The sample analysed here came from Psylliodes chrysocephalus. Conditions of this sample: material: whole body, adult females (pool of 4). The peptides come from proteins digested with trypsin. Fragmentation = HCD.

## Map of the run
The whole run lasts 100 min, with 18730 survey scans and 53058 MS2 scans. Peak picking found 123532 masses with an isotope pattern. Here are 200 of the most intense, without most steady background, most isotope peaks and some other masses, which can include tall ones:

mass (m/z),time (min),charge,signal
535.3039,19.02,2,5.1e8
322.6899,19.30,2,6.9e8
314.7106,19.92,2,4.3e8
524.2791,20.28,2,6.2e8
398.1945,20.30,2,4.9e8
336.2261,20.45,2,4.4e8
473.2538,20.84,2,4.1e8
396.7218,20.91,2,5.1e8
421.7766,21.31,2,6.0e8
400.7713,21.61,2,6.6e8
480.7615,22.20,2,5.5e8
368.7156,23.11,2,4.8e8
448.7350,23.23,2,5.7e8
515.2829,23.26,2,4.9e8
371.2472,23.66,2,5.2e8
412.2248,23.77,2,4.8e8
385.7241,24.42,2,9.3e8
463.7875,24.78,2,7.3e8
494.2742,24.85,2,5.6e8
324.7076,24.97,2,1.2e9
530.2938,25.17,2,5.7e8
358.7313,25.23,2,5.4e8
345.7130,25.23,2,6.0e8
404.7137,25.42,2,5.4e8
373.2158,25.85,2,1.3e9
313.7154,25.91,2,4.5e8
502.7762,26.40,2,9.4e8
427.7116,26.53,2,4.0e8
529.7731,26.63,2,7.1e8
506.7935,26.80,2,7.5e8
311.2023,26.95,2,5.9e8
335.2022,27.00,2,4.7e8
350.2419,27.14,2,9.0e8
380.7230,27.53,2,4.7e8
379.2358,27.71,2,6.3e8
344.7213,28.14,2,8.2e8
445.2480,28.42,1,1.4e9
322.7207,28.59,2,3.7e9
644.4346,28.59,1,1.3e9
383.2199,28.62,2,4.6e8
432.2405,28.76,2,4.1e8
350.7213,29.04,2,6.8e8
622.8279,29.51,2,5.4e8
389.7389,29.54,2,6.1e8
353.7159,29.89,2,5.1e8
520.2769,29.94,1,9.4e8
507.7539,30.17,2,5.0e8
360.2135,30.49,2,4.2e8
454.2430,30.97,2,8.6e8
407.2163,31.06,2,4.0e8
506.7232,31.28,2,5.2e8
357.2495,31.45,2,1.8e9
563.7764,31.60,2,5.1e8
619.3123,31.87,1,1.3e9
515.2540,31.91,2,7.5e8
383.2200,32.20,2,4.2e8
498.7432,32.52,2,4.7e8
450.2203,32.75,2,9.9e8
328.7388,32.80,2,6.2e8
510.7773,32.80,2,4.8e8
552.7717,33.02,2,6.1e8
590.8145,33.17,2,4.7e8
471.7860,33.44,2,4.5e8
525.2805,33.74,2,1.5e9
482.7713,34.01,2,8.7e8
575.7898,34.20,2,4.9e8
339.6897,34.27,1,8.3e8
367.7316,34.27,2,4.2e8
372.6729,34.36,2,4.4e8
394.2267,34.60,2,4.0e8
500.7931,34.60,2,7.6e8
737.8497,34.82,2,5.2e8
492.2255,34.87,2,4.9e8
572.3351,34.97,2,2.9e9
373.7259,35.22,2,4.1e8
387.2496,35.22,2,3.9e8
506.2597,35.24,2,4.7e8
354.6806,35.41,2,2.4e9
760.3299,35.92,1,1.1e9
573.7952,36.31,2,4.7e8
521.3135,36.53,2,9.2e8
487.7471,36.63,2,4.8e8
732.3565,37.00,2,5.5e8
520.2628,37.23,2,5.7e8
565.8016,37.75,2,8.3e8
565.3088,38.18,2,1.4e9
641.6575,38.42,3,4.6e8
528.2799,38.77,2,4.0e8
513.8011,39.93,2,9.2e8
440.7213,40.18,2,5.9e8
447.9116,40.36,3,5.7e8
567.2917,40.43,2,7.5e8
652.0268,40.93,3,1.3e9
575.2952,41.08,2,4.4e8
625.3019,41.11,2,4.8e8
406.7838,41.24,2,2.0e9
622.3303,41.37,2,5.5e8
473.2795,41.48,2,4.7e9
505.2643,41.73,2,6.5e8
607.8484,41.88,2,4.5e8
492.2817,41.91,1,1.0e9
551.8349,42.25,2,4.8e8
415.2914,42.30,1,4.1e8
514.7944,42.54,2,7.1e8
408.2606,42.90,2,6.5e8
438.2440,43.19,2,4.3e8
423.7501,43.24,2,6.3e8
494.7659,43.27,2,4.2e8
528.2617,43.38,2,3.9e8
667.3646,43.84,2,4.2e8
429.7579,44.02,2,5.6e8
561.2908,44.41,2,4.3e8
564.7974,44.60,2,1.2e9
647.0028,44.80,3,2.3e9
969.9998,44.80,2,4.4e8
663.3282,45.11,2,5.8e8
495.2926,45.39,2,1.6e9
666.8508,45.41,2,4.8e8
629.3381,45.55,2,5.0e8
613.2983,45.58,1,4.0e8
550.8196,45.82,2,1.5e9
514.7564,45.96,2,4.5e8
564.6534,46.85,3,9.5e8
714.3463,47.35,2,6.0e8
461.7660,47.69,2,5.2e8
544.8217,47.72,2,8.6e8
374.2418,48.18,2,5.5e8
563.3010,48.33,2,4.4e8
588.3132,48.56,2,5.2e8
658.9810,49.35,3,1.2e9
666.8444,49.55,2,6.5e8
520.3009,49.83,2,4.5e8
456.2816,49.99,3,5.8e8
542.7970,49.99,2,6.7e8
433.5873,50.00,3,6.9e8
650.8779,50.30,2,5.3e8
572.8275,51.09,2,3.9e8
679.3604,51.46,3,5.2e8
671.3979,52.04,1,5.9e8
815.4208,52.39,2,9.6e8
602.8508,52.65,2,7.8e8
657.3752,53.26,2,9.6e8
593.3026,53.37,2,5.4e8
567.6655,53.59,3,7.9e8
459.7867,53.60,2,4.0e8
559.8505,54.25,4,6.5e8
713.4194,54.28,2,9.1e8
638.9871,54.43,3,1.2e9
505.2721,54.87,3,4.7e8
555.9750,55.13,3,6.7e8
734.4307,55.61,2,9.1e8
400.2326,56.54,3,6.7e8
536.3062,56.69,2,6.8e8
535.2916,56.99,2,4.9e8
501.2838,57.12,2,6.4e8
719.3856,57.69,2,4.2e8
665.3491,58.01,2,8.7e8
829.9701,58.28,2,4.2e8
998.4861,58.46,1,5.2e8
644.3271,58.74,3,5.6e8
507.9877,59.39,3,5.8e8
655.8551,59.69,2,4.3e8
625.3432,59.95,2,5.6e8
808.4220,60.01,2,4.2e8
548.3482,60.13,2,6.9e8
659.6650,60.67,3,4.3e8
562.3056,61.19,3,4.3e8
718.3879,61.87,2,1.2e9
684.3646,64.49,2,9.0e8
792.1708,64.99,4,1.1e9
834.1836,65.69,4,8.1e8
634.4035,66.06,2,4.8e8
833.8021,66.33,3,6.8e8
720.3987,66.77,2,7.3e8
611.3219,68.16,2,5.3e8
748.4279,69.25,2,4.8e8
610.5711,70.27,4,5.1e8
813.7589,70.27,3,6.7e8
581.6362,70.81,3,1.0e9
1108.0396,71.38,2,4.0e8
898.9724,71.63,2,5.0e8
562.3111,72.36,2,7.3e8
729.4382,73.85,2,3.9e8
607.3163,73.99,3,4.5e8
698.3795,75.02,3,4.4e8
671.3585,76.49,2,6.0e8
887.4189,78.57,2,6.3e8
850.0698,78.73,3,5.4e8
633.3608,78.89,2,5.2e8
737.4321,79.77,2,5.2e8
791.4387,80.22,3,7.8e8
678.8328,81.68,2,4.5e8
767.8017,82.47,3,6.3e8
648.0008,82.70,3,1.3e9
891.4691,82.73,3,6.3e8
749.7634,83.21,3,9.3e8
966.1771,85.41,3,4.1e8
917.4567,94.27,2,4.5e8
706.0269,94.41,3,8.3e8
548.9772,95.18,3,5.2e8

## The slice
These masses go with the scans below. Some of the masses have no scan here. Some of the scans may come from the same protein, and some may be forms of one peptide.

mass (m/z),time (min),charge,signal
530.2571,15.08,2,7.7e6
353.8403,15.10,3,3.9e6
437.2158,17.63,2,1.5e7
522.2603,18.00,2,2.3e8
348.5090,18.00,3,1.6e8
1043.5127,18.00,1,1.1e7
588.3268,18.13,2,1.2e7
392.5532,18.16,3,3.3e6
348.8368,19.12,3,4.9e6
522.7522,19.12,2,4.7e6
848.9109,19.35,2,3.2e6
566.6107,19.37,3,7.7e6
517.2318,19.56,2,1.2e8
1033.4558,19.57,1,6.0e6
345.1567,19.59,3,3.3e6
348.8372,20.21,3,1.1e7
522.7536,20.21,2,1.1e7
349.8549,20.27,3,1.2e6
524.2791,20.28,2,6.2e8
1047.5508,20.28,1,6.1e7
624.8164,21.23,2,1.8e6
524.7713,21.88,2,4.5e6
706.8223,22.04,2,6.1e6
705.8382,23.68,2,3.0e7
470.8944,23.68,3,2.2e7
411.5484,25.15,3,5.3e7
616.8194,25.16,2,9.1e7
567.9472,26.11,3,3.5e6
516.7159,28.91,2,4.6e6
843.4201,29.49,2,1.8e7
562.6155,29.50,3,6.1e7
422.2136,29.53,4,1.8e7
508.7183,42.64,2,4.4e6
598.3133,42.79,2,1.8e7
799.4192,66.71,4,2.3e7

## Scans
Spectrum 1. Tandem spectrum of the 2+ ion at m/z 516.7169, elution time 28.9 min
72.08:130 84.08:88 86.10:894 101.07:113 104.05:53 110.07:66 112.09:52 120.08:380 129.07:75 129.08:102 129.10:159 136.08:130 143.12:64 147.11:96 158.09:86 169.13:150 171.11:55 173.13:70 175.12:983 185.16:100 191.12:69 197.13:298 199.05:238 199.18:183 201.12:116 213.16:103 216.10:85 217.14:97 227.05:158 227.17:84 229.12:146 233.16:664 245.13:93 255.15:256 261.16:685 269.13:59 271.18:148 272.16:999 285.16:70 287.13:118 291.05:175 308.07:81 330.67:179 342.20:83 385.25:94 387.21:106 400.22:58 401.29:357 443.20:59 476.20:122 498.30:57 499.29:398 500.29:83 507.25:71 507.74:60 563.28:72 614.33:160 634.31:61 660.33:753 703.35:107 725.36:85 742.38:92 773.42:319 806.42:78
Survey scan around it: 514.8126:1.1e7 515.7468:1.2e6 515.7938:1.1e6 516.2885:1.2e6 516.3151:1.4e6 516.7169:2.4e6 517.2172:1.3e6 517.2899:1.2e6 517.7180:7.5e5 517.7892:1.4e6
First choice: C(pyrocam)M(ox)QDNLPR (fairly confident, 90%)
Peak assignments: y1 175.12, y3 385.25, y4 499.29, y5 614.33, y6 742.38, b2 291.05, y1-17 158.09, y2-17 255.15, y6-17 725.36, b2-64 227.05, Imm-L/I 86.10, Imm-Q 101.07, Imm-M 104.05, Imm-R-17 112.09

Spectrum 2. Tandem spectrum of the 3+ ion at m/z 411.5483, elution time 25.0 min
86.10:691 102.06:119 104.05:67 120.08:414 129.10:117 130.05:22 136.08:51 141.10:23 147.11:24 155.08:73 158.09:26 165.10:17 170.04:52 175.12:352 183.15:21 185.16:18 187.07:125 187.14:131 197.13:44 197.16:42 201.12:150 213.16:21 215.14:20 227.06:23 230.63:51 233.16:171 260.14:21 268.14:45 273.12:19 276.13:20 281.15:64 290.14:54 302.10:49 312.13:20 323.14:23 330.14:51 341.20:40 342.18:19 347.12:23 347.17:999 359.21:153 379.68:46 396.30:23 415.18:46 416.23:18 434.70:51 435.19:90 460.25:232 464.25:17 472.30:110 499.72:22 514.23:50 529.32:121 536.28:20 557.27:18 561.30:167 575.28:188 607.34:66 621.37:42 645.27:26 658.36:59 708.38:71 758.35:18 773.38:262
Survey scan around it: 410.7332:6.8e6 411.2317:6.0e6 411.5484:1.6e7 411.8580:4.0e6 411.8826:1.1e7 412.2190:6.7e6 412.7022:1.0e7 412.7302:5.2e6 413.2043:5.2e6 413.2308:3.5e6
First choice: KMVLGEDIGDR (confident, 99%)
Peak assignments: y1 175.12, y2 290.14, y3 347.17, y4 460.25, y4^2 230.63, y5 575.28, b2 260.14, b3 359.21, b4 472.30, b5 529.32, b6 658.36, b7 773.38, y1-17 158.09, y2-17 273.12, y3-17 330.14, y5-18 557.27, b3-18 341.20, b3-17 342.18, VL-28 internal 185.16, GE internal 187.07, VL internal 213.16, GED internal 302.10, LGED internal 415.18, Imm-L/I 86.10, Imm-E 102.06, Imm-M 104.05

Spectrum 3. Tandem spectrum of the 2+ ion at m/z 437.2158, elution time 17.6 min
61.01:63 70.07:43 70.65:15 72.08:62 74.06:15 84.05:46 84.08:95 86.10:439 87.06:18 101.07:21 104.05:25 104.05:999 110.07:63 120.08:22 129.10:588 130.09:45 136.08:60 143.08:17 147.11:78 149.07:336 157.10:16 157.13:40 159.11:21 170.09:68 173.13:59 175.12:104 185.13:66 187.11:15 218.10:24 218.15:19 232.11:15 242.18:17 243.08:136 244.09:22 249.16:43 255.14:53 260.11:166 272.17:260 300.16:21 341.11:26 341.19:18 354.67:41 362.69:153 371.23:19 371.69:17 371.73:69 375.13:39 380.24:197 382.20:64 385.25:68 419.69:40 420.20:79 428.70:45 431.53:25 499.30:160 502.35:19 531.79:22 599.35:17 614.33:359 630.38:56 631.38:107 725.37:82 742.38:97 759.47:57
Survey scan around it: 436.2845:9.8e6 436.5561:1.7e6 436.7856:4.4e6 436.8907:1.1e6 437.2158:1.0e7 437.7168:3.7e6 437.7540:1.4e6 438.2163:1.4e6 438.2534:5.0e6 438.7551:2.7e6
Against scan 1, the neutral mass is about 159.00 Da lighter. Recurring here: scan 1's y1, y3, y4, y5 and y6.
First choice: MQDNLPR (confident, 99%)
Peak assignments: y1 175.12, y2 272.17, y3 385.25, y4 499.30, y5 614.33, y6 742.38, b2 260.11, b3 375.13, y2-17 255.14, y6-18^2 362.69, b2-17 243.08, a2 232.11, parent-17^2 428.70, QD internal 244.09, Imm-P 70.07, Imm-Q-17 84.05, Imm-L/I 86.10, Imm-N 87.06, Imm-Q 101.07, Imm-M 104.05

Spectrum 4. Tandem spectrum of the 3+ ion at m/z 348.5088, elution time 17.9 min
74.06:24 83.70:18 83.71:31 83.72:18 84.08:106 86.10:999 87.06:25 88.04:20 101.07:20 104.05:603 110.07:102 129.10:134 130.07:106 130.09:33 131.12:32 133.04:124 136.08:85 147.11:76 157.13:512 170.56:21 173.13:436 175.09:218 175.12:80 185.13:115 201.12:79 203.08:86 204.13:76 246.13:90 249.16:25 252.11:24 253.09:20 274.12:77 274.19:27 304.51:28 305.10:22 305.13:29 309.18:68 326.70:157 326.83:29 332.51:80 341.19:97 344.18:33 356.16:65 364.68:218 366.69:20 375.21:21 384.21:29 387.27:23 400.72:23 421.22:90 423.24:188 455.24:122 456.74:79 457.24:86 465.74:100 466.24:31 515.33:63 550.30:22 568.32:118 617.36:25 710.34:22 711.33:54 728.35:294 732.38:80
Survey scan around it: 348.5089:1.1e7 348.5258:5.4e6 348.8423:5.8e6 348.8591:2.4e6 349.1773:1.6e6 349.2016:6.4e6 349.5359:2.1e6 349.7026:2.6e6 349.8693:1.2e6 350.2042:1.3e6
First choice: MAIC(cam)INHGK (confident, 99%)
Peak assignments: y1 147.11, y1^2 74.06, y2 204.13, y3 341.19, y4 455.24, y5 568.32, y6 728.35, y6^2 364.68, y7^2 421.22, y8^2 456.74, b2 203.08, y1-18 129.10, y1-17 130.09, y6-17 711.33, y6-17^2 356.16, a2 175.09, AI-28 internal 157.13, AI internal 185.13, IC(cam)-28 internal 246.13, NH internal 252.11, IC(cam) internal 274.12, Imm-K-17 84.08, Imm-L/I 86.10, Imm-N 87.06, Imm-M 104.05, Imm-H 110.07, Imm-C(cam) 133.04, y8^2 M+1 457.24

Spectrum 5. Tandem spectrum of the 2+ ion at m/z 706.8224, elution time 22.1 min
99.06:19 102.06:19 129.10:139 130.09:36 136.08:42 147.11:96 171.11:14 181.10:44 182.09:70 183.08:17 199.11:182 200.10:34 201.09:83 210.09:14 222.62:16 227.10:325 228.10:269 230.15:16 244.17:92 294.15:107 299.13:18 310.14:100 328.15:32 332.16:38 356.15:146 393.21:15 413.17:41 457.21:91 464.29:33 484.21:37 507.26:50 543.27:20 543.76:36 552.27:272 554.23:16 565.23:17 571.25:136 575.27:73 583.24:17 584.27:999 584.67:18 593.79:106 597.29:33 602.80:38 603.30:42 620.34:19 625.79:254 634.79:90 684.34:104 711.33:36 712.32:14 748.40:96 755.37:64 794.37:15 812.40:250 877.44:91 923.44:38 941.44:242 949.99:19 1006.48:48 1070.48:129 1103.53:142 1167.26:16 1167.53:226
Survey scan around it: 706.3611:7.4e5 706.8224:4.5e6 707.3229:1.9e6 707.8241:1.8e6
First choice: GSTPEEGALNYM(ox)K (confident, 99%)
Peak assignments: y1 147.11, y2 294.15, y3 457.21, y4 571.25, y5 684.34, y6 755.37, y7 812.40, y8 941.44, y9 1070.48, y10 1167.53, y10^2 584.27, y11^2 634.79, y1-18 129.10, y1-17 130.09, y2-64 230.15, y3-64 393.21, y4-64 507.26, y4-17 554.23, y5-64 620.34, y7-64 748.40, y8-64 877.44, y8-18 923.44, y9-64 1006.48, y10-64 1103.53, y10-64^2 552.27, y10-18^2 575.27, y11-64^2 602.80, y11-18^2 625.79, b3-18 228.10, b6-18 583.24, TP-28 internal 171.11, TP-18 internal 181.10, TP internal 199.11, PE internal 227.10, TPE-18 internal 310.14, TPE internal 328.15, PEE internal 356.15, PEEG internal 413.17, PEEGA internal 484.21, PEEGAL internal 597.29, Imm-E 102.06, Imm-Y 136.08, y11-64^2 M+1 603.30

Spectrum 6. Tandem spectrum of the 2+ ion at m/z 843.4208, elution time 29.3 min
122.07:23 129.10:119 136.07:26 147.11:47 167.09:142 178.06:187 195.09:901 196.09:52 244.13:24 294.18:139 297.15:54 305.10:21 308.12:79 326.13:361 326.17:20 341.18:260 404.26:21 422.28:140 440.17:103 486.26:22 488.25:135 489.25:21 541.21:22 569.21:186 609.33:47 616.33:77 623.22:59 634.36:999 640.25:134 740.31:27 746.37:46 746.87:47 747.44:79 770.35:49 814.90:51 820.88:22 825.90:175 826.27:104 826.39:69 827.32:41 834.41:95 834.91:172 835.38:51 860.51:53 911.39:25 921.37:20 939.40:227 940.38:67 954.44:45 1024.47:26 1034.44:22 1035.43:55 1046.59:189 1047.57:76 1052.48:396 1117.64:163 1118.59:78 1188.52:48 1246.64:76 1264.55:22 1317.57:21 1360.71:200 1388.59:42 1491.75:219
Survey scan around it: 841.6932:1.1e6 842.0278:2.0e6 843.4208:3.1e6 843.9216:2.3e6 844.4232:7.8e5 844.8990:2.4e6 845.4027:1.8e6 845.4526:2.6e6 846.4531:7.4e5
First choice: GHMNEAGELIPDKFK (confident, 99%)
Peak assignments: y1 147.11, y2 294.18, y3 422.28, y5 634.36, y6 747.44, y9 1046.59, y10 1117.64, y12 1360.71, y13 1491.75, y13^2 746.37, y14^2 814.90, b2 195.09, b3 326.13, b4 440.17, b5 569.21, b6 640.25, b9 939.40, b10 1052.48, b12 1264.55, b14^2 770.35, y1-18 129.10, y3-18 404.26, y5-18 616.33, b3-18 308.12, b6-17 623.22, a2 167.09, parent-18^2 834.41, parent-17^2 834.91, DK internal 244.13, IPD internal 326.17, PDK internal 341.18, PDKF internal 488.25, y13^2 M+1 746.87

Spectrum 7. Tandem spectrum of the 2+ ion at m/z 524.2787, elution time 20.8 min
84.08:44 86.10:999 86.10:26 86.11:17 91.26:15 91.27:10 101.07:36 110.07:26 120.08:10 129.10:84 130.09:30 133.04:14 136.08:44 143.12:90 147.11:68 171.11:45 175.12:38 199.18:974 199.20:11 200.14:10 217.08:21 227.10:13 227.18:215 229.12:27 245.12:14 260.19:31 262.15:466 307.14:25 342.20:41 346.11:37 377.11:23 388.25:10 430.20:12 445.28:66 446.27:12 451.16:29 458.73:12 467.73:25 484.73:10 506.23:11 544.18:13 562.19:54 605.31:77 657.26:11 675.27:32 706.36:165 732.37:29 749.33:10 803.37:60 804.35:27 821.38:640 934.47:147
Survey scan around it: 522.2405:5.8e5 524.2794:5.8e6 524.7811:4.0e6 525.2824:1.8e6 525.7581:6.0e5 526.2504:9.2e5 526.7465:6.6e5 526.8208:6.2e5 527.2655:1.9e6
First choice: IIDTC(cam)GQIK (confident, 99%)
Peak assignments: y1 147.11, y2 260.19, y3 388.25, y4 445.28, y5 605.31, y6 706.36, y7 821.38, y8 934.47, y8^2 467.73, b2 227.18, b3 342.20, y1-18 129.10, y1-17 130.09, y7-18 803.37, y7-17 804.35, y8-18^2 458.73, a2 199.18, DT internal 217.08, ID internal 229.12, DTC(cam) internal 377.11, Imm-K-17 84.08, Imm-L/I 86.10, Imm-Q 101.07, Imm-C(cam) 133.04

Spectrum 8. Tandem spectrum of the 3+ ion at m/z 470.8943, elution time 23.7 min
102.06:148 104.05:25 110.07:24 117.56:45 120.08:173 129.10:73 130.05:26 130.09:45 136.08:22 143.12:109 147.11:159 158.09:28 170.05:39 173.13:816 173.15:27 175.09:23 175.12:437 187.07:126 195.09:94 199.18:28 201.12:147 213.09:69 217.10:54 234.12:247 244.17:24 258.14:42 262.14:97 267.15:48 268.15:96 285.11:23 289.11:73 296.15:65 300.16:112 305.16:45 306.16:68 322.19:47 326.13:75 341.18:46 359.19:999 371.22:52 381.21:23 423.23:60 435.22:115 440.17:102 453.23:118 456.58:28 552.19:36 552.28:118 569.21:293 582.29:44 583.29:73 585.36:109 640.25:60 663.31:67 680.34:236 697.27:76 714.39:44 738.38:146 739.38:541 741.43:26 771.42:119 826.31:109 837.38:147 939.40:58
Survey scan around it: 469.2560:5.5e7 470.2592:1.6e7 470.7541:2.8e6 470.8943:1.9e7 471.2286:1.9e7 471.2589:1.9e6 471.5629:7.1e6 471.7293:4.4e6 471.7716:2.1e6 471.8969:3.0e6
Compared with scan 6, this peptide measures about 275.17 Da lighter. Shared peaks include scan 6's b2, b3, b4, b5, b6, b9 and y1. Moved by the same mass: scan 6's y5 to 359.19 (y3 here), y9 to 771.42 (y7 here).
First choice: GHMNEAGELIPDK (confident, 99%)
Peak assignments: y1 147.11, y2 262.14, y3 359.19, y5 585.36, y6 714.39, y7 771.42, b2 195.09, b3 326.13, b4 440.17, b5 569.21, b5^2 285.11, b6 640.25, b7 697.27, b8 826.31, b9 939.40, y1-18 129.10, y1-17 130.09, y3-18 341.18, b5-17 552.19, GEL internal 300.16, Imm-E 102.06, Imm-M 104.05, Imm-H 110.07
Probably co-isolated: SIGVSNFSK, 2+, precursor 469.75. Ions: b2 201.12, b3 258.14, y3 381.21, y5 582.29, y7 738.38

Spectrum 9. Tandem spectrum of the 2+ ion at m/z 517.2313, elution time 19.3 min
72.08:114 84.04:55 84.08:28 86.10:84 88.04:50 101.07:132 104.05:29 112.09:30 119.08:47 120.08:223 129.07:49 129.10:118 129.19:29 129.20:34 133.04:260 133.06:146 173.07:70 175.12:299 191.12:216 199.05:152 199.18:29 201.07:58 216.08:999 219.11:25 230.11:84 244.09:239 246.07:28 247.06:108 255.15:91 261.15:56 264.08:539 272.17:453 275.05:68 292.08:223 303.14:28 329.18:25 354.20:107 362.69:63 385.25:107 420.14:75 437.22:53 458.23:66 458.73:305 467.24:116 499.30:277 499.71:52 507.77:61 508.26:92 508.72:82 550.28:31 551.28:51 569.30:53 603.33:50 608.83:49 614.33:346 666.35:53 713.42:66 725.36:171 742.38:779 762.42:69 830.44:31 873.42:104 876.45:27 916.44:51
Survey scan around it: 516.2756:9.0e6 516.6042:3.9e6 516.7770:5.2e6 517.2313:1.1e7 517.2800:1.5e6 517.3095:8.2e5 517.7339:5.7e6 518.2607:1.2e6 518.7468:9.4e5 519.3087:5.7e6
Compared with scan 3, this peptide measures about 160.03 Da heavier. Shared peaks include that scan's y1, y2, y3, y4, y5 and y6. Moved by the same mass: scan 3's b2 to 420.14 (b3 here).
First choice: C(cam)MQDNLPR (confident, 99%)
Peak assignments: y1 175.12, y2 272.17, y3 385.25, y4 499.30, y5 614.33, y6 742.38, y7 873.42, b2 292.08, b3 420.14, y2-17 255.15, y6-17 725.36, y6-18^2 362.69, a1 133.04, a2 264.08, QD internal 244.09, Imm-Q-17 84.04, Imm-L/I 86.10, Imm-D 88.04, Imm-Q 101.07, Imm-M 104.05, Imm-R-17 112.09

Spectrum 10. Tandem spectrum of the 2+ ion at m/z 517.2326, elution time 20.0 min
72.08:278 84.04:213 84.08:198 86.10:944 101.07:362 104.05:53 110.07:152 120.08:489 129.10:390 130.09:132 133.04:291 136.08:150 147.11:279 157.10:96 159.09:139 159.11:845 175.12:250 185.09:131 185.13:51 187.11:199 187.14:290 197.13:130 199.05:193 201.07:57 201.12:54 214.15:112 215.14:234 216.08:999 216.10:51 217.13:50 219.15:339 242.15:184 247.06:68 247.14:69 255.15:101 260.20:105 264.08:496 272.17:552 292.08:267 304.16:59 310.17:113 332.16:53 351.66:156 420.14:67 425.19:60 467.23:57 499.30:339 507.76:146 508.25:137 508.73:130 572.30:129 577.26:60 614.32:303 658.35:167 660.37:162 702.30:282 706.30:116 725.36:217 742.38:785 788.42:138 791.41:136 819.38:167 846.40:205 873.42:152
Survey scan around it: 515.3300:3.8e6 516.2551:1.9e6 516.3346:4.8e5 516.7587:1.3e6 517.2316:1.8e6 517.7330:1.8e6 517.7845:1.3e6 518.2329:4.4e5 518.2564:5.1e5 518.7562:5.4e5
Same precursor as scan 9. Shared peaks include scan 9's b2, b3, y1, y2, y4, y5, y6 and y7.
First choice: C(cam)MQDNLPR (confident, 99%)
Peak assignments: y1 175.12, y2 272.17, y4 499.30, y5 614.32, y6 742.38, y7 873.42, b2 292.08, b3 420.14, y2-17 255.15, y6-17 725.36, a1 133.04, a2 264.08, Imm-Q-17 84.04, Imm-L/I 86.10, Imm-Q 101.07, Imm-M 104.05

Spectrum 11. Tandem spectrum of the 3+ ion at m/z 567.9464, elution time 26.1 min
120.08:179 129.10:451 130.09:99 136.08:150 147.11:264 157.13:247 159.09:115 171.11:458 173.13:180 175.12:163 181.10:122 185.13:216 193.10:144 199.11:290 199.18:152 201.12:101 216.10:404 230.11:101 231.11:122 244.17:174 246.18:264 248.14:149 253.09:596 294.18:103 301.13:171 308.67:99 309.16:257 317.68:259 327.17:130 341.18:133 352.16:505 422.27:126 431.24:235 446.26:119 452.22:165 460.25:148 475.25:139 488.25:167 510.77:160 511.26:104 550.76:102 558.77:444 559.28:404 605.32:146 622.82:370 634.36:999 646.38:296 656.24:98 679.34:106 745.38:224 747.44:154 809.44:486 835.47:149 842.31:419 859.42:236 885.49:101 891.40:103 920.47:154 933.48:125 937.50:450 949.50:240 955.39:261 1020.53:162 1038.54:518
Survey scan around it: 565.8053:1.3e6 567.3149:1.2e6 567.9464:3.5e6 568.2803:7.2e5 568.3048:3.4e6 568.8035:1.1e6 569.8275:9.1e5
Against scan 6, the neutral mass is about 15.99 Da heavier. The peaks in common include that scan's y1, y2, y3, y5 and y6. Shifted by that mass: that scan's b6 to 656.24, b9 to 955.39.
First choice: GHM(ox)NEAGELIPDKFK (confident, 99%)
Peak assignments: y1 147.11, y2 294.18, y3 422.27, y5 634.36, y5^2 317.68, y6 747.44, b6 656.24, b8 842.31, b9 955.39, y1-18 129.10, y1-17 130.09, y5-18^2 308.67, y13-18^2 745.38, b9-64 891.40, PDK internal 341.18, PDKF internal 488.25, Imm-F 120.08

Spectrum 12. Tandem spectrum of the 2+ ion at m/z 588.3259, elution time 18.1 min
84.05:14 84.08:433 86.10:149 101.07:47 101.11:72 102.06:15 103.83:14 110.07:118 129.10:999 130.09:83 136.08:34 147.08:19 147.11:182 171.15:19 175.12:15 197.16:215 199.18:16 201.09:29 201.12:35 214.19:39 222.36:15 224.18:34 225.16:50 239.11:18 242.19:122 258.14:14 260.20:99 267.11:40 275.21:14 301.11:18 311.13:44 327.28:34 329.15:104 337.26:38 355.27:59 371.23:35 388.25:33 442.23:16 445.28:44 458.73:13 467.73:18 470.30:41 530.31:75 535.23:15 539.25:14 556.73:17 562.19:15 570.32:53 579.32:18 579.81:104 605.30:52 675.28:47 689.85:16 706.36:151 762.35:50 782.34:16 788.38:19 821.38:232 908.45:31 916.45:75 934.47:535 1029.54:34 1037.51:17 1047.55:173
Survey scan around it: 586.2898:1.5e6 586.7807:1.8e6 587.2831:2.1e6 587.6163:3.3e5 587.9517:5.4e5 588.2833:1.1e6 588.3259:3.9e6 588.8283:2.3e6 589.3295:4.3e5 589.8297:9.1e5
Relative to scan 7, this peptide measures about 128.09 Da heavier. The peaks in common include that scan's y2, y3, y4, y5, y6, y7, y8 and y8^2. Shifted by that mass: scan 7's b2 to 355.27 (b3 here), b3 to 470.30 (b4 here).
First choice: KIIDTC(cam)GQIK (confident, 99%)
Peak assignments: y1 147.11, y2 260.20, y3 388.25, y4 445.28, y5 605.30, y6 706.36, y7 821.38, y8 934.47, y8^2 467.73, y9 1047.55, b2 242.19, b3 355.27, b4 470.30, b8 916.45, b8^2 458.73, b9 1029.54, y1-18 129.10, y1-17 130.09, y3-17 371.23, b2-18 224.18, b2-17 225.16, b3-18 337.26, a1 101.11, a2 214.19, a3 327.28, parent-18^2 579.32, parent-17^2 579.81, Imm-Q-17 84.05, Imm-K-17 84.08, Imm-L/I 86.10, Imm-Q 101.07

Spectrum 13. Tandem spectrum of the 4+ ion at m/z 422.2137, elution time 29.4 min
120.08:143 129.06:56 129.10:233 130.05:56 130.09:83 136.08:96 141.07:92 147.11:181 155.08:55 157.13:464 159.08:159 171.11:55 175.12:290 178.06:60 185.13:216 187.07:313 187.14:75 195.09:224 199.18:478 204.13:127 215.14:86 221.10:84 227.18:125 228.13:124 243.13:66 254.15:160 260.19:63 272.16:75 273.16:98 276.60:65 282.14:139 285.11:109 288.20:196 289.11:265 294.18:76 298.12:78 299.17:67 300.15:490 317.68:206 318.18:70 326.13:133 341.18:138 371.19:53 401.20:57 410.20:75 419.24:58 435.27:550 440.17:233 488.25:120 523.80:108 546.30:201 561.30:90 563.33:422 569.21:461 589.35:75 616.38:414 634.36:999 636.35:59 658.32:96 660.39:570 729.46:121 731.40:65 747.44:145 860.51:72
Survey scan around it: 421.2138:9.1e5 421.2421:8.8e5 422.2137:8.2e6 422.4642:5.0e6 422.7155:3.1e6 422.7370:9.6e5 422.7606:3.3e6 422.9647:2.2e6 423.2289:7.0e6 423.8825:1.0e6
Same neutral mass as scan 6, at another charge and at about the same time. The peaks in common include scan 6's b2, b3, b4, b5, y1, y2, y5 and y6.
First choice: GHMNEAGELIPDKFK (confident, 99%)
Peak assignments: y1 147.11, y2 294.18, y5 634.36, y5^2 317.68, y6 747.44, y9^2 523.80, b2 195.09, b3 326.13, b4 440.17, b5 569.21, b5^2 285.11, y1-18 129.10, y1-17 130.09, b5-17^2 276.60, GEL internal 300.15, PDK internal 341.18, AGEL internal 371.19, Imm-F 120.08

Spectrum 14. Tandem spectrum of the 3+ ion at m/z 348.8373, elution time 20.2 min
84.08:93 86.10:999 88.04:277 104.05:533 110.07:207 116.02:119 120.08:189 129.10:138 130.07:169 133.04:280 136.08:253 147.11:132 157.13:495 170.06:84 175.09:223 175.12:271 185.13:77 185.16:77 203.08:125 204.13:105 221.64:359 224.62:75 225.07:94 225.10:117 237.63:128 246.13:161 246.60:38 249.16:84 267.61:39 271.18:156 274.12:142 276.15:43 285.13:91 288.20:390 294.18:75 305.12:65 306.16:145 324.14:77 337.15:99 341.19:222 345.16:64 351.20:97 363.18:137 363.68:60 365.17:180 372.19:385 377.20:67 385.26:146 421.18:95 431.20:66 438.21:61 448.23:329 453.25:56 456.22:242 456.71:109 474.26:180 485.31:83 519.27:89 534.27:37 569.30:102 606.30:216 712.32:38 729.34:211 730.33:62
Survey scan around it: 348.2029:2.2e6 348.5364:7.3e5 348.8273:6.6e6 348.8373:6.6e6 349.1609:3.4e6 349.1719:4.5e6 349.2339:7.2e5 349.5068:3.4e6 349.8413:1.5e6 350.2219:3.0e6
Relative to scan 4, this peptide measures about 0.99 Da heavier. Recurring here: scan 4's b2, y1, y2 and y3. Moved by the same mass, divided by the ion's charge: that scan's y4 to 456.22, y5 to 569.30, y6 to 729.34, y6^2 to 365.17.
First choice: MAIC(cam)IN(deam)HGK (confident, 99%)
Peak assignments: y1 147.11, y2 204.13, y3 341.19, y4 456.22, y5 569.30, y6 729.34, y6^2 365.17, b2 203.08, b7^2 421.18, y1-18 129.10, y4-18 438.21, a2 175.09, AIC(cam) internal 345.16, Imm-K-17 84.08, Imm-L/I 86.10, Imm-M 104.05, Imm-H 110.07, Imm-C(cam) 133.04

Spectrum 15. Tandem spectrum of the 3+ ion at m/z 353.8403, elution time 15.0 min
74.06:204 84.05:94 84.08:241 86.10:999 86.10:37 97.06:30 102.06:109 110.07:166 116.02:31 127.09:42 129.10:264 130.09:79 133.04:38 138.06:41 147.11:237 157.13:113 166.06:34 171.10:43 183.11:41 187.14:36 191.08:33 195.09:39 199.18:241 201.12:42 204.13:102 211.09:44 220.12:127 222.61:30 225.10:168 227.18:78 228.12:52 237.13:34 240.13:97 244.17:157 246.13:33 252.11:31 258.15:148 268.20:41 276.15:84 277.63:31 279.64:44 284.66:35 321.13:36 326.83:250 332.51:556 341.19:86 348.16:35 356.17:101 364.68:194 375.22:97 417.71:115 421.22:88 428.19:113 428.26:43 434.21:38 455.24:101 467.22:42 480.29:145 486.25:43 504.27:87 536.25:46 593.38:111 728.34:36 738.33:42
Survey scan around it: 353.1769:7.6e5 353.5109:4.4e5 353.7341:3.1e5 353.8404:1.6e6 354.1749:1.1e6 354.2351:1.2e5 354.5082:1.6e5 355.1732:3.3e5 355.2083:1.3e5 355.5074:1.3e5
Compared with scan 4, the neutral mass is about 15.99 Da heavier. Recurring here: that scan's y1, y1^2, y2, y3, y4, y6, y6^2 and y7^2.
First choice: M(ox)AIC(cam)INHGK (confident, 99%)
Peak assignments: y1 147.11, y1^2 74.06, y2 204.13, y3 341.19, y3^2 171.10, y4 455.24, y4^2 228.12, y5^2 284.66, y6 728.34, y6^2 364.68, y7^2 421.22, y1-18 129.10, y1-17 130.09, y5-17^2 276.15, y6-17^2 356.17, b4-64 428.19, a2 191.08, parent-64^3 332.51, parent-17^3 348.16, Imm-K-17 84.08, Imm-L/I 86.10, Imm-H 110.07, Imm-C(cam) 133.04

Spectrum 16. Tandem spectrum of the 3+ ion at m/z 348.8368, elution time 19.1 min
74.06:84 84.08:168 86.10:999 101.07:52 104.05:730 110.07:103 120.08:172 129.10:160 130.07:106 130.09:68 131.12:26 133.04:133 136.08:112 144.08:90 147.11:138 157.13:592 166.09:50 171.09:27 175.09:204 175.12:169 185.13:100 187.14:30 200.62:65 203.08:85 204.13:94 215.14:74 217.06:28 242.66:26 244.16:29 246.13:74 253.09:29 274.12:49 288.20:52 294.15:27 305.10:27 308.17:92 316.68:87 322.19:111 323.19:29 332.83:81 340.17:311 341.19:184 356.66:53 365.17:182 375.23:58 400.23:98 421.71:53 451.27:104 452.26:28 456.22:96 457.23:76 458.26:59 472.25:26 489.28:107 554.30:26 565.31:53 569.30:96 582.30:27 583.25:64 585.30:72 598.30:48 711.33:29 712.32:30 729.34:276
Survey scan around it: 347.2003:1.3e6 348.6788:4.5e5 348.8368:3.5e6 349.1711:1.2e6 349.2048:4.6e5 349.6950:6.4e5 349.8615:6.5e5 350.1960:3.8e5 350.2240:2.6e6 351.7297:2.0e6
The same precursor as scan 14. The peaks in common include scan 14's b2, y1, y2, y3, y4, y5, y6 and y6^2.
First choice: MAIC(cam)IN(deam)HGK (confident, 99%)
Peak assignments: y1 147.11, y1^2 74.06, y2 204.13, y3 341.19, y4 456.22, y5 569.30, y6 729.34, y6^2 365.17, y7^2 421.71, y8^2 457.23, b2 203.08, y1-18 129.10, y1-17 130.09, y6-17^2 356.66, a2 175.09, AI-28 internal 157.13, AI internal 185.13, IC(cam)-28 internal 246.13, N(deam)H internal 253.09, IC(cam) internal 274.12, Imm-K-17 84.08, Imm-L/I 86.10, Imm-M 104.05, Imm-H 110.07, Imm-C(cam) 133.04

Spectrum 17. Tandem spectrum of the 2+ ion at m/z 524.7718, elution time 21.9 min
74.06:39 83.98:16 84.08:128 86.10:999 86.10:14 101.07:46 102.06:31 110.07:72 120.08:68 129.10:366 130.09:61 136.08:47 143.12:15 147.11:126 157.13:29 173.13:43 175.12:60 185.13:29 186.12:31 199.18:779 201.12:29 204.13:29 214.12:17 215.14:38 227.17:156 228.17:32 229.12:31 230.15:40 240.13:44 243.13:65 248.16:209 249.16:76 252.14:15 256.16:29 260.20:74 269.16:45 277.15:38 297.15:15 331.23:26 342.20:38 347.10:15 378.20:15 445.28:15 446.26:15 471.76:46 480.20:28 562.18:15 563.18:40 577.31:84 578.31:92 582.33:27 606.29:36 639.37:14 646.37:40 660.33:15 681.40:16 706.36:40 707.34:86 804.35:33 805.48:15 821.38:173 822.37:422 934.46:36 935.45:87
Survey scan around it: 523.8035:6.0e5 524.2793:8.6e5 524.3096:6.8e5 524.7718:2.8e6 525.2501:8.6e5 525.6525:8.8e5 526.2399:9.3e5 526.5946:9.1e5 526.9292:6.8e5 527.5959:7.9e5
Against scan 7, the neutral mass is about 0.99 Da heavier. Recurring here: that scan's b2, b3, y1 and y2. Moved by the same mass: scan 7's y4 to 446.26, y5 to 606.29, y6 to 707.34, y7 to 822.37, y8 to 935.45.
First choice: IIDTC(cam)GQ(deam)IK (confident, 98%)
Peak assignments: y1 147.11, y2 260.20, y4 446.26, y5 606.29, y6 707.34, y7 822.37, y8 935.45, b2 227.17, b3 342.20, y1-18 129.10, y1-17 130.09, y7-18 804.35, a2 199.18, ID-28 internal 201.12, Q(deam)I-28 internal 215.14, ID internal 229.12, Q(deam)I internal 243.13, C(cam)GQ(deam) internal 347.10, Imm-T 74.06, Imm-K-17 84.08, Imm-L/I 86.10

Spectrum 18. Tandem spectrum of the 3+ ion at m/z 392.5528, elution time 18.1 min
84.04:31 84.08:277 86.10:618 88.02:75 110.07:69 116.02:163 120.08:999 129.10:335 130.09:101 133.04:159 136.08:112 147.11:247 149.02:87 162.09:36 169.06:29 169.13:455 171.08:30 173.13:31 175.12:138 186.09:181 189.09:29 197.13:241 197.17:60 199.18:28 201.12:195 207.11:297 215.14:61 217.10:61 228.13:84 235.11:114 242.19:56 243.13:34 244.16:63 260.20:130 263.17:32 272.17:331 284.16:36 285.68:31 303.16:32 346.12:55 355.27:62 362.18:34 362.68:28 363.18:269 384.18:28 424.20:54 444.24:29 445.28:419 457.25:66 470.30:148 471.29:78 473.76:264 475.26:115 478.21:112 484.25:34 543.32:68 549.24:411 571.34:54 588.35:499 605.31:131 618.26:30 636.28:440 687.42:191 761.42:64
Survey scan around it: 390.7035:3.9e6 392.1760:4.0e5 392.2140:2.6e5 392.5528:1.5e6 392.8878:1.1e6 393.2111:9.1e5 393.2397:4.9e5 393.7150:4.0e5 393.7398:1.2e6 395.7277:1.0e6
Same neutral mass as scan 12, at another charge and at about the same time. Recurring here: that scan's b2, b3, b4, y1, y2, y4 and y5.
First choice: KIIDTC(cam)GQIK (confident, 99%)
Peak assignments: y1 147.11, y2 260.20, y4 445.28, y5 605.31, y5^2 303.16, b2 242.19, b3 355.27, b4 470.30, b5 571.34, y1-18 129.10, y1-17 130.09, b3-18^2 169.13, C(cam)GQ internal 346.12, Imm-Q-17 84.04, Imm-K-17 84.08, Imm-L/I 86.10, Imm-C(cam) 133.04

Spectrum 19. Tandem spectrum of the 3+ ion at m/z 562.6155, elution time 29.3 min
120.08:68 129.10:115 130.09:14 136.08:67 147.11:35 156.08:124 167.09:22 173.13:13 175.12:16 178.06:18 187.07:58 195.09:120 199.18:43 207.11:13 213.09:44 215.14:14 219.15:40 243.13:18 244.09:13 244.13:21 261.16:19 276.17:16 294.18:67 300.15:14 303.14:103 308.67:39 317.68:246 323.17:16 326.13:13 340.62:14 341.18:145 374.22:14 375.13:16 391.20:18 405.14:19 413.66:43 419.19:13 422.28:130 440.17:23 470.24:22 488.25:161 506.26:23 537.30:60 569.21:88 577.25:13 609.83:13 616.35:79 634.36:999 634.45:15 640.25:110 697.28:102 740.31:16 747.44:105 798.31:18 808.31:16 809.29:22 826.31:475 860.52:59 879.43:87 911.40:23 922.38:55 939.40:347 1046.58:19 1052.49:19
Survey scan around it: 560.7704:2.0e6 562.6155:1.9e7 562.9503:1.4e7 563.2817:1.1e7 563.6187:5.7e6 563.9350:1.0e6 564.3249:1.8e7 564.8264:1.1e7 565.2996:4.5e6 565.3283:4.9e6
The same neutral mass as scan 13, in a different charge state and at about the same time. Shared peaks include scan 13's b3, b4, b5, y1, y2, y5, y5^2 and y6.
First choice: GHMNEAGELIPDKFK (confident, 99%)
Peak assignments: y1 147.11, y2 294.18, y3 422.28, y4 537.30, y5 634.36, y5^2 317.68, y6 747.44, y6^2 374.22, y7 860.52, y9 1046.58, b2 195.09, b3 326.13, b4 440.17, b5 569.21, b6 640.25, b7 697.28, b8 826.31, b8^2 413.66, b9 939.40, b10 1052.49, y1-18 129.10, y1-17 130.09, y2-18 276.17, y5-18 616.35, y5-18^2 308.67, b7-17^2 340.62, b8-18 808.31, b8-17 809.29, b8-17^2 405.14, b9-17 922.38, a2 167.09, a9 911.40, GE internal 187.07, PD internal 213.09, EL-28 internal 215.14, EL internal 243.13, NE internal 244.09, DK internal 244.13, GEL internal 300.15, PDK internal 341.18, MNE internal 375.13, DKF internal 391.20, PDKF internal 488.25, Imm-F 120.08

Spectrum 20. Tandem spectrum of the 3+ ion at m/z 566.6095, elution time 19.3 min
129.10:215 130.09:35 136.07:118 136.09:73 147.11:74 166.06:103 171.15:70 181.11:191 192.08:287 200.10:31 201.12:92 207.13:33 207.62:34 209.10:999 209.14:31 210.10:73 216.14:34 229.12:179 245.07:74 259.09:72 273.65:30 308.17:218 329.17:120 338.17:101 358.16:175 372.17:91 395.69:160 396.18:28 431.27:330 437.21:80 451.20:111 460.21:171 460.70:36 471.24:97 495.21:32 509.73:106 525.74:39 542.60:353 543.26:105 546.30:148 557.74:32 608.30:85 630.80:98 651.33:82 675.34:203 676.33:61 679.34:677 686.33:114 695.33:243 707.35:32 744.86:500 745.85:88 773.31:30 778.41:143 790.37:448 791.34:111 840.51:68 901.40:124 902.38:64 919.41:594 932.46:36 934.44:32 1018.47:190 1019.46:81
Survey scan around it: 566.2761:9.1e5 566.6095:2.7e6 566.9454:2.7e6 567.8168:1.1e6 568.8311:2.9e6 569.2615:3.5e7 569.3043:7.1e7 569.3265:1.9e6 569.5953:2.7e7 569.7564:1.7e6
First choice: AHVEELVEDEDQRK picked at isotope +1 (confident, 99%)
Peak assignments: y1 147.11, y3 431.27, y3^2 216.14, y4 546.30, y4^2 273.65, y5 675.34, y5^2 338.17, y6 790.37, y6^2 395.69, y7 919.41, y7^2 460.21, y8 1018.47, y8^2 509.73, y10^2 630.80, y11^2 695.33, y12^2 744.86, y13^3 542.60, b2 209.10, b3 308.17, b4 437.21, b6 679.34, b7 778.41, y1-18 129.10, y1-17 130.09, y3-17^2 207.62, y5-18^2 329.17, y7-18 901.40, y7-17 902.38, y7-18^2 451.20, y11-18^2 686.33, b4-18^2 210.10, a2 181.11, VE-28 internal 201.12, VE internal 229.12, ED internal 245.07, VEE internal 358.16

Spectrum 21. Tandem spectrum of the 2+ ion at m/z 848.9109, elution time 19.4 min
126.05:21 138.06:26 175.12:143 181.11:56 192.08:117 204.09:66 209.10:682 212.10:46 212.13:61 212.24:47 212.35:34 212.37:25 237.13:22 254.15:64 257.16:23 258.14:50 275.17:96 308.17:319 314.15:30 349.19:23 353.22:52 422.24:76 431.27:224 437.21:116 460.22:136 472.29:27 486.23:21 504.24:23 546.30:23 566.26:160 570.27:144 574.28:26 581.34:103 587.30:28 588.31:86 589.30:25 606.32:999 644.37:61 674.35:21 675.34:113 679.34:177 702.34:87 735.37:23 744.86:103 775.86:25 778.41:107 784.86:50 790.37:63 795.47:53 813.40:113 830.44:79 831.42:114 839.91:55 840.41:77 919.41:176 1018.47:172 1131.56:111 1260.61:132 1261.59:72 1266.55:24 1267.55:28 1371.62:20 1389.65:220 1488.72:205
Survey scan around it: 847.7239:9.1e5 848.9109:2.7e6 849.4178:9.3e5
First choice: AHVEELVEDEDQRK (confident, 98%)
Peak assignments: y3 431.27, y4 546.30, y5 675.34, y6 790.37, y7 919.41, y8 1018.47, y9 1131.56, y10 1260.61, y11 1389.65, y12 1488.72, y12^2 744.86, y13^2 813.40, b2 209.10, b3 308.17, b4 437.21, b5 566.26, b6 679.34, b7 778.41, b11 1266.55, b13^2 775.86, y11-18 1371.62, a2 181.11, parent-18^2 839.91, HV internal 237.13, parent-18^2 M+1 840.41, b11 M+1 1267.55

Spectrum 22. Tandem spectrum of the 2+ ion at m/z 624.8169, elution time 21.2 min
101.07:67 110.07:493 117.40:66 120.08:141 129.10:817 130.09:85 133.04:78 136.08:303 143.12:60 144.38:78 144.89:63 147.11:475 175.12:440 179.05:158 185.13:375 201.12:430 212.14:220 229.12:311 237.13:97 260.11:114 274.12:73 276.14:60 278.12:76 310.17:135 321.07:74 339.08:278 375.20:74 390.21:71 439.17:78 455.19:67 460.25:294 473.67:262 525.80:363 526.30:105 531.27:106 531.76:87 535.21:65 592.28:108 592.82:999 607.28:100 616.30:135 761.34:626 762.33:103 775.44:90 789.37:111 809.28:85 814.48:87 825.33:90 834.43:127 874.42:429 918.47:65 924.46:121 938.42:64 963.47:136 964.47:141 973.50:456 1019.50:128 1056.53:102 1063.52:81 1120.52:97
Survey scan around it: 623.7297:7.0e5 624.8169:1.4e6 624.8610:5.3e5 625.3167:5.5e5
Relative to scan 2, the neutral mass is about 16.00 Da heavier. Recurring here: scan 2's y1 and y4. Shifted by that mass: that scan's b2 to 276.14, b3 to 375.20, b7 to 789.37.
First choice: KM(ox)VLGEDIGDR (confident, 99%)
Peak assignments: y1 175.12, y4 460.25, y7 761.34, y8 874.42, y9 973.50, y10 1120.52, b2 276.14, b3 375.20, b7 789.37, y10-64 1056.53, b2-64 212.14, parent-64^2 592.82, parent-17^2 616.30

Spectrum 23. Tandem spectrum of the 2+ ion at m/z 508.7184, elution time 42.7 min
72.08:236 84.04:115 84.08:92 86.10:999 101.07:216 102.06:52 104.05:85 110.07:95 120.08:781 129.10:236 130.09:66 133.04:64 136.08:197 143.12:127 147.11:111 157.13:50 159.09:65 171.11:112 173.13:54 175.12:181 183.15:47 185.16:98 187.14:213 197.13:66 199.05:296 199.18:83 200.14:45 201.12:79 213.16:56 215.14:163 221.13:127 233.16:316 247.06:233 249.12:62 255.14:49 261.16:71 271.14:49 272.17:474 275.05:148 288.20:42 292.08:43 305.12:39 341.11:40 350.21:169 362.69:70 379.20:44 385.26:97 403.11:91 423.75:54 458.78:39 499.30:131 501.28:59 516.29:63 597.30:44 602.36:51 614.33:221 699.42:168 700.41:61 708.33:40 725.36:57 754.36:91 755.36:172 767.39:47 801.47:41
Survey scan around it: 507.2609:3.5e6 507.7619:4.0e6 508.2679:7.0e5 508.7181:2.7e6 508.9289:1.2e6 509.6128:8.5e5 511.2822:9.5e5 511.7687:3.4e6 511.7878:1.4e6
Compared with scan 1, the neutral mass is about 16.00 Da lighter. The peaks in common include scan 1's y1, y3, y4 and y5. Shifted by that mass: that scan's b2 to 275.05.
First choice: C(pyrocam)MQDNLPR (leaning, 75%)
Peak assignments: y1 175.12, y2 272.17, y3 385.26, y4 499.30, y5 614.33, b2 275.05, b3 403.11, y2-17 255.14, y5-17 597.30, y6-17 725.36, y6-18^2 362.69, a2 247.06, Imm-Q-17 84.04, Imm-L/I 86.10, Imm-Q 101.07, Imm-M 104.05

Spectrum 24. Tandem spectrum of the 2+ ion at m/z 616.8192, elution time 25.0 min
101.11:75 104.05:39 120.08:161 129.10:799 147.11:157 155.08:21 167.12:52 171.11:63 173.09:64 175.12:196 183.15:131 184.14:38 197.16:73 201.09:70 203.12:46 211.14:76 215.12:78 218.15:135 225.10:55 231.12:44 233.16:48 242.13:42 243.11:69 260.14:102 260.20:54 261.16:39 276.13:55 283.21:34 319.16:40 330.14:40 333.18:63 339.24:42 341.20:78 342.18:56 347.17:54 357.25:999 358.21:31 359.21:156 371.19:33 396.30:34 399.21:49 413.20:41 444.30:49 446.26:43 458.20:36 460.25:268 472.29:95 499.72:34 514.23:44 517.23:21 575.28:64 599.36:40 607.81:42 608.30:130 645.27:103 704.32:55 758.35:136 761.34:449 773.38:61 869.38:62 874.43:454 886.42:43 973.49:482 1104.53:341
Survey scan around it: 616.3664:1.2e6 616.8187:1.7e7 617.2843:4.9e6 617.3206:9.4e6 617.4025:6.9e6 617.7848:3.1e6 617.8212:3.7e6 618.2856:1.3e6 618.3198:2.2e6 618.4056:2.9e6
Same neutral mass as scan 2, in a different charge state and at about the same time. Shared peaks include that scan's b2, b3, b4, b7, y1, y3, y4 and y5.
First choice: KMVLGEDIGDR (confident, 99%)
Peak assignments: y1 175.12, y3 347.17, y4 460.25, y5 575.28, y6 704.32, y7 761.34, y8 874.43, y9 973.49, y10 1104.53, b2 260.14, b3 359.21, b4 472.29, b7 773.38, y3-17 330.14, b2-18 242.13, b2-17 243.11, b3-18 341.20, b3-17 342.18, a1 101.11, a4 444.30, parent-18^2 607.81, parent-17^2 608.30, LG internal 171.11, MV-28 internal 203.12, MV internal 231.12, Imm-M 104.05

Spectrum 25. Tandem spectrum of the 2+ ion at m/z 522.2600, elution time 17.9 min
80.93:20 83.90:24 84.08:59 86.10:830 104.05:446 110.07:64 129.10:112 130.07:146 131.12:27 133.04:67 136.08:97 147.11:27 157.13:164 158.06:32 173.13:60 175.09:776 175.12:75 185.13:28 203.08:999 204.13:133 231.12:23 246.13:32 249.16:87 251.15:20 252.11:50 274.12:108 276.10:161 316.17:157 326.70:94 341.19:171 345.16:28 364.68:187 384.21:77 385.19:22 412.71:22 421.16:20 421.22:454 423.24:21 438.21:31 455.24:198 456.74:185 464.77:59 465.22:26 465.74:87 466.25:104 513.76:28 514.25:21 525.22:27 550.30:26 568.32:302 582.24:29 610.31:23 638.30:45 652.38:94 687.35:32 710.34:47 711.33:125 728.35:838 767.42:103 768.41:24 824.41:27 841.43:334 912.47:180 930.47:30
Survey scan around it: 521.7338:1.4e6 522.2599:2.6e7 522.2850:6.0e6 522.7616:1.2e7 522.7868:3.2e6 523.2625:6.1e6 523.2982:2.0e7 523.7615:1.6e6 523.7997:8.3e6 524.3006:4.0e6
Same neutral mass as scan 4, at another charge and at about the same time. Shared peaks include that scan's y2, y3, y4, y5, y6, y6^2, y7^2 and y8^2.
First choice: MAIC(cam)INHGK (confident, 99%)
Peak assignments: y1 147.11, y2 204.13, y3 341.19, y4 455.24, y5 568.32, y6 728.35, y6^2 364.68, y7 841.43, y7^2 421.22, y8 912.47, y8^2 456.74, b2 203.08, b3 316.17, y1-18 129.10, y4-17 438.21, y6-17 711.33, y7-17 824.41, y7-17^2 412.71, a2 175.09, AI-28 internal 157.13, AI internal 185.13, IC(cam)-28 internal 246.13, NH internal 252.11, IC(cam) internal 274.12, AIC(cam) internal 345.16, C(cam)INH internal 525.22, Imm-K-17 84.08, Imm-L/I 86.10, Imm-M 104.05, Imm-H 110.07, Imm-C(cam) 133.04

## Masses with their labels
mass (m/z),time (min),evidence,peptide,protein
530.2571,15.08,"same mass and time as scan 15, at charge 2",M(ox)AIC(cam)INHGK,Uncharacterized protein (A0A9P0G516)
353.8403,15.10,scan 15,M(ox)AIC(cam)INHGK,Uncharacterized protein (A0A9P0G516)
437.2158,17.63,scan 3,MQDNLPR,Uncharacterized protein (A0A9P0G516)
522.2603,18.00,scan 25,MAIC(cam)INHGK,Uncharacterized protein (A0A9P0G516)
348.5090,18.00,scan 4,MAIC(cam)INHGK,Uncharacterized protein (A0A9P0G516)
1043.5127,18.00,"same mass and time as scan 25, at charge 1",MAIC(cam)INHGK,Uncharacterized protein (A0A9P0G516)
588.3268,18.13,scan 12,KIIDTC(cam)GQIK,Uncharacterized protein (A0A9P0G516)
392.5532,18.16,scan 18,KIIDTC(cam)GQIK,Uncharacterized protein (A0A9P0G516)
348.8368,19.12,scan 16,MAIC(cam)IN(deam)HGK,Uncharacterized protein (A0A9P0G516)
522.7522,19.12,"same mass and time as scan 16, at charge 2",MAIC(cam)IN(deam)HGK,Uncharacterized protein (A0A9P0G516)
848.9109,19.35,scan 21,AHVEELVEDEDQRK,Uncharacterized protein (A0A9P0G516)
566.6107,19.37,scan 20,AHVEELVEDEDQRK picked at isotope +1,Uncharacterized protein (A0A9P0G516)
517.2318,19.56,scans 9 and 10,C(cam)MQDNLPR,Uncharacterized protein (A0A9P0G516)
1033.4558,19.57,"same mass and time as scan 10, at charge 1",C(cam)MQDNLPR,Uncharacterized protein (A0A9P0G516)
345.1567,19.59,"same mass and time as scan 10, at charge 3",C(cam)MQDNLPR,Uncharacterized protein (A0A9P0G516)
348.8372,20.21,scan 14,MAIC(cam)IN(deam)HGK,Uncharacterized protein (A0A9P0G516)
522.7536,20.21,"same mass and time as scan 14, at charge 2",MAIC(cam)IN(deam)HGK,Uncharacterized protein (A0A9P0G516)
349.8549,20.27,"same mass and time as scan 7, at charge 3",IIDTC(cam)GQIK,Uncharacterized protein (A0A9P0G516)
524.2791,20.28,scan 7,IIDTC(cam)GQIK,Uncharacterized protein (A0A9P0G516)
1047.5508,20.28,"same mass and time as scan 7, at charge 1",IIDTC(cam)GQIK,Uncharacterized protein (A0A9P0G516)
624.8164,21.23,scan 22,KM(ox)VLGEDIGDR,Uncharacterized protein (A0A9P0G516)
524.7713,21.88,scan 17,IIDTC(cam)GQ(deam)IK,Uncharacterized protein (A0A9P0G516)
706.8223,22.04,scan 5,GSTPEEGALNYM(ox)K,Uncharacterized protein (A0A9P0G516)
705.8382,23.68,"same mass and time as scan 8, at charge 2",GHMNEAGELIPDK,Uncharacterized protein (A0A9P0G516)
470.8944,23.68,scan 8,GHMNEAGELIPDK,Uncharacterized protein (A0A9P0G516)
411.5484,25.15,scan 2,KMVLGEDIGDR,Uncharacterized protein (A0A9P0G516)
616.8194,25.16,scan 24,KMVLGEDIGDR,Uncharacterized protein (A0A9P0G516)
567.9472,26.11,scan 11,GHM(ox)NEAGELIPDKFK,Uncharacterized protein (A0A9P0G516)
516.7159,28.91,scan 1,C(pyrocam)M(ox)QDNLPR,Uncharacterized protein (A0A9P0G516)
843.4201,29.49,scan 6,GHMNEAGELIPDKFK,Uncharacterized protein (A0A9P0G516)
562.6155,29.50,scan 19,GHMNEAGELIPDKFK,Uncharacterized protein (A0A9P0G516)
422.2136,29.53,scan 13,GHMNEAGELIPDKFK,Uncharacterized protein (A0A9P0G516)
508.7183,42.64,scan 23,C(pyrocam)MQDNLPR (uncertain),"Uncharacterized protein (A0A9P0G516), if the peptide is right"
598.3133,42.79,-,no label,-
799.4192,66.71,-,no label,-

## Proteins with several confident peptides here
- Scans 1, 2, 3, 4, 5, 6, 7, 8, 9, 10, 11, 12, 13, 14, 15, 16, 17, 18, 19, 20, 21, 22, 24 and 25: 10 peptides of Uncharacterized protein (PSYICH_LOCUS1980, A0A9P0G516). These scans cover residues 46-56 and 62-130 of its 137 residues. Scan 23 may belong here too.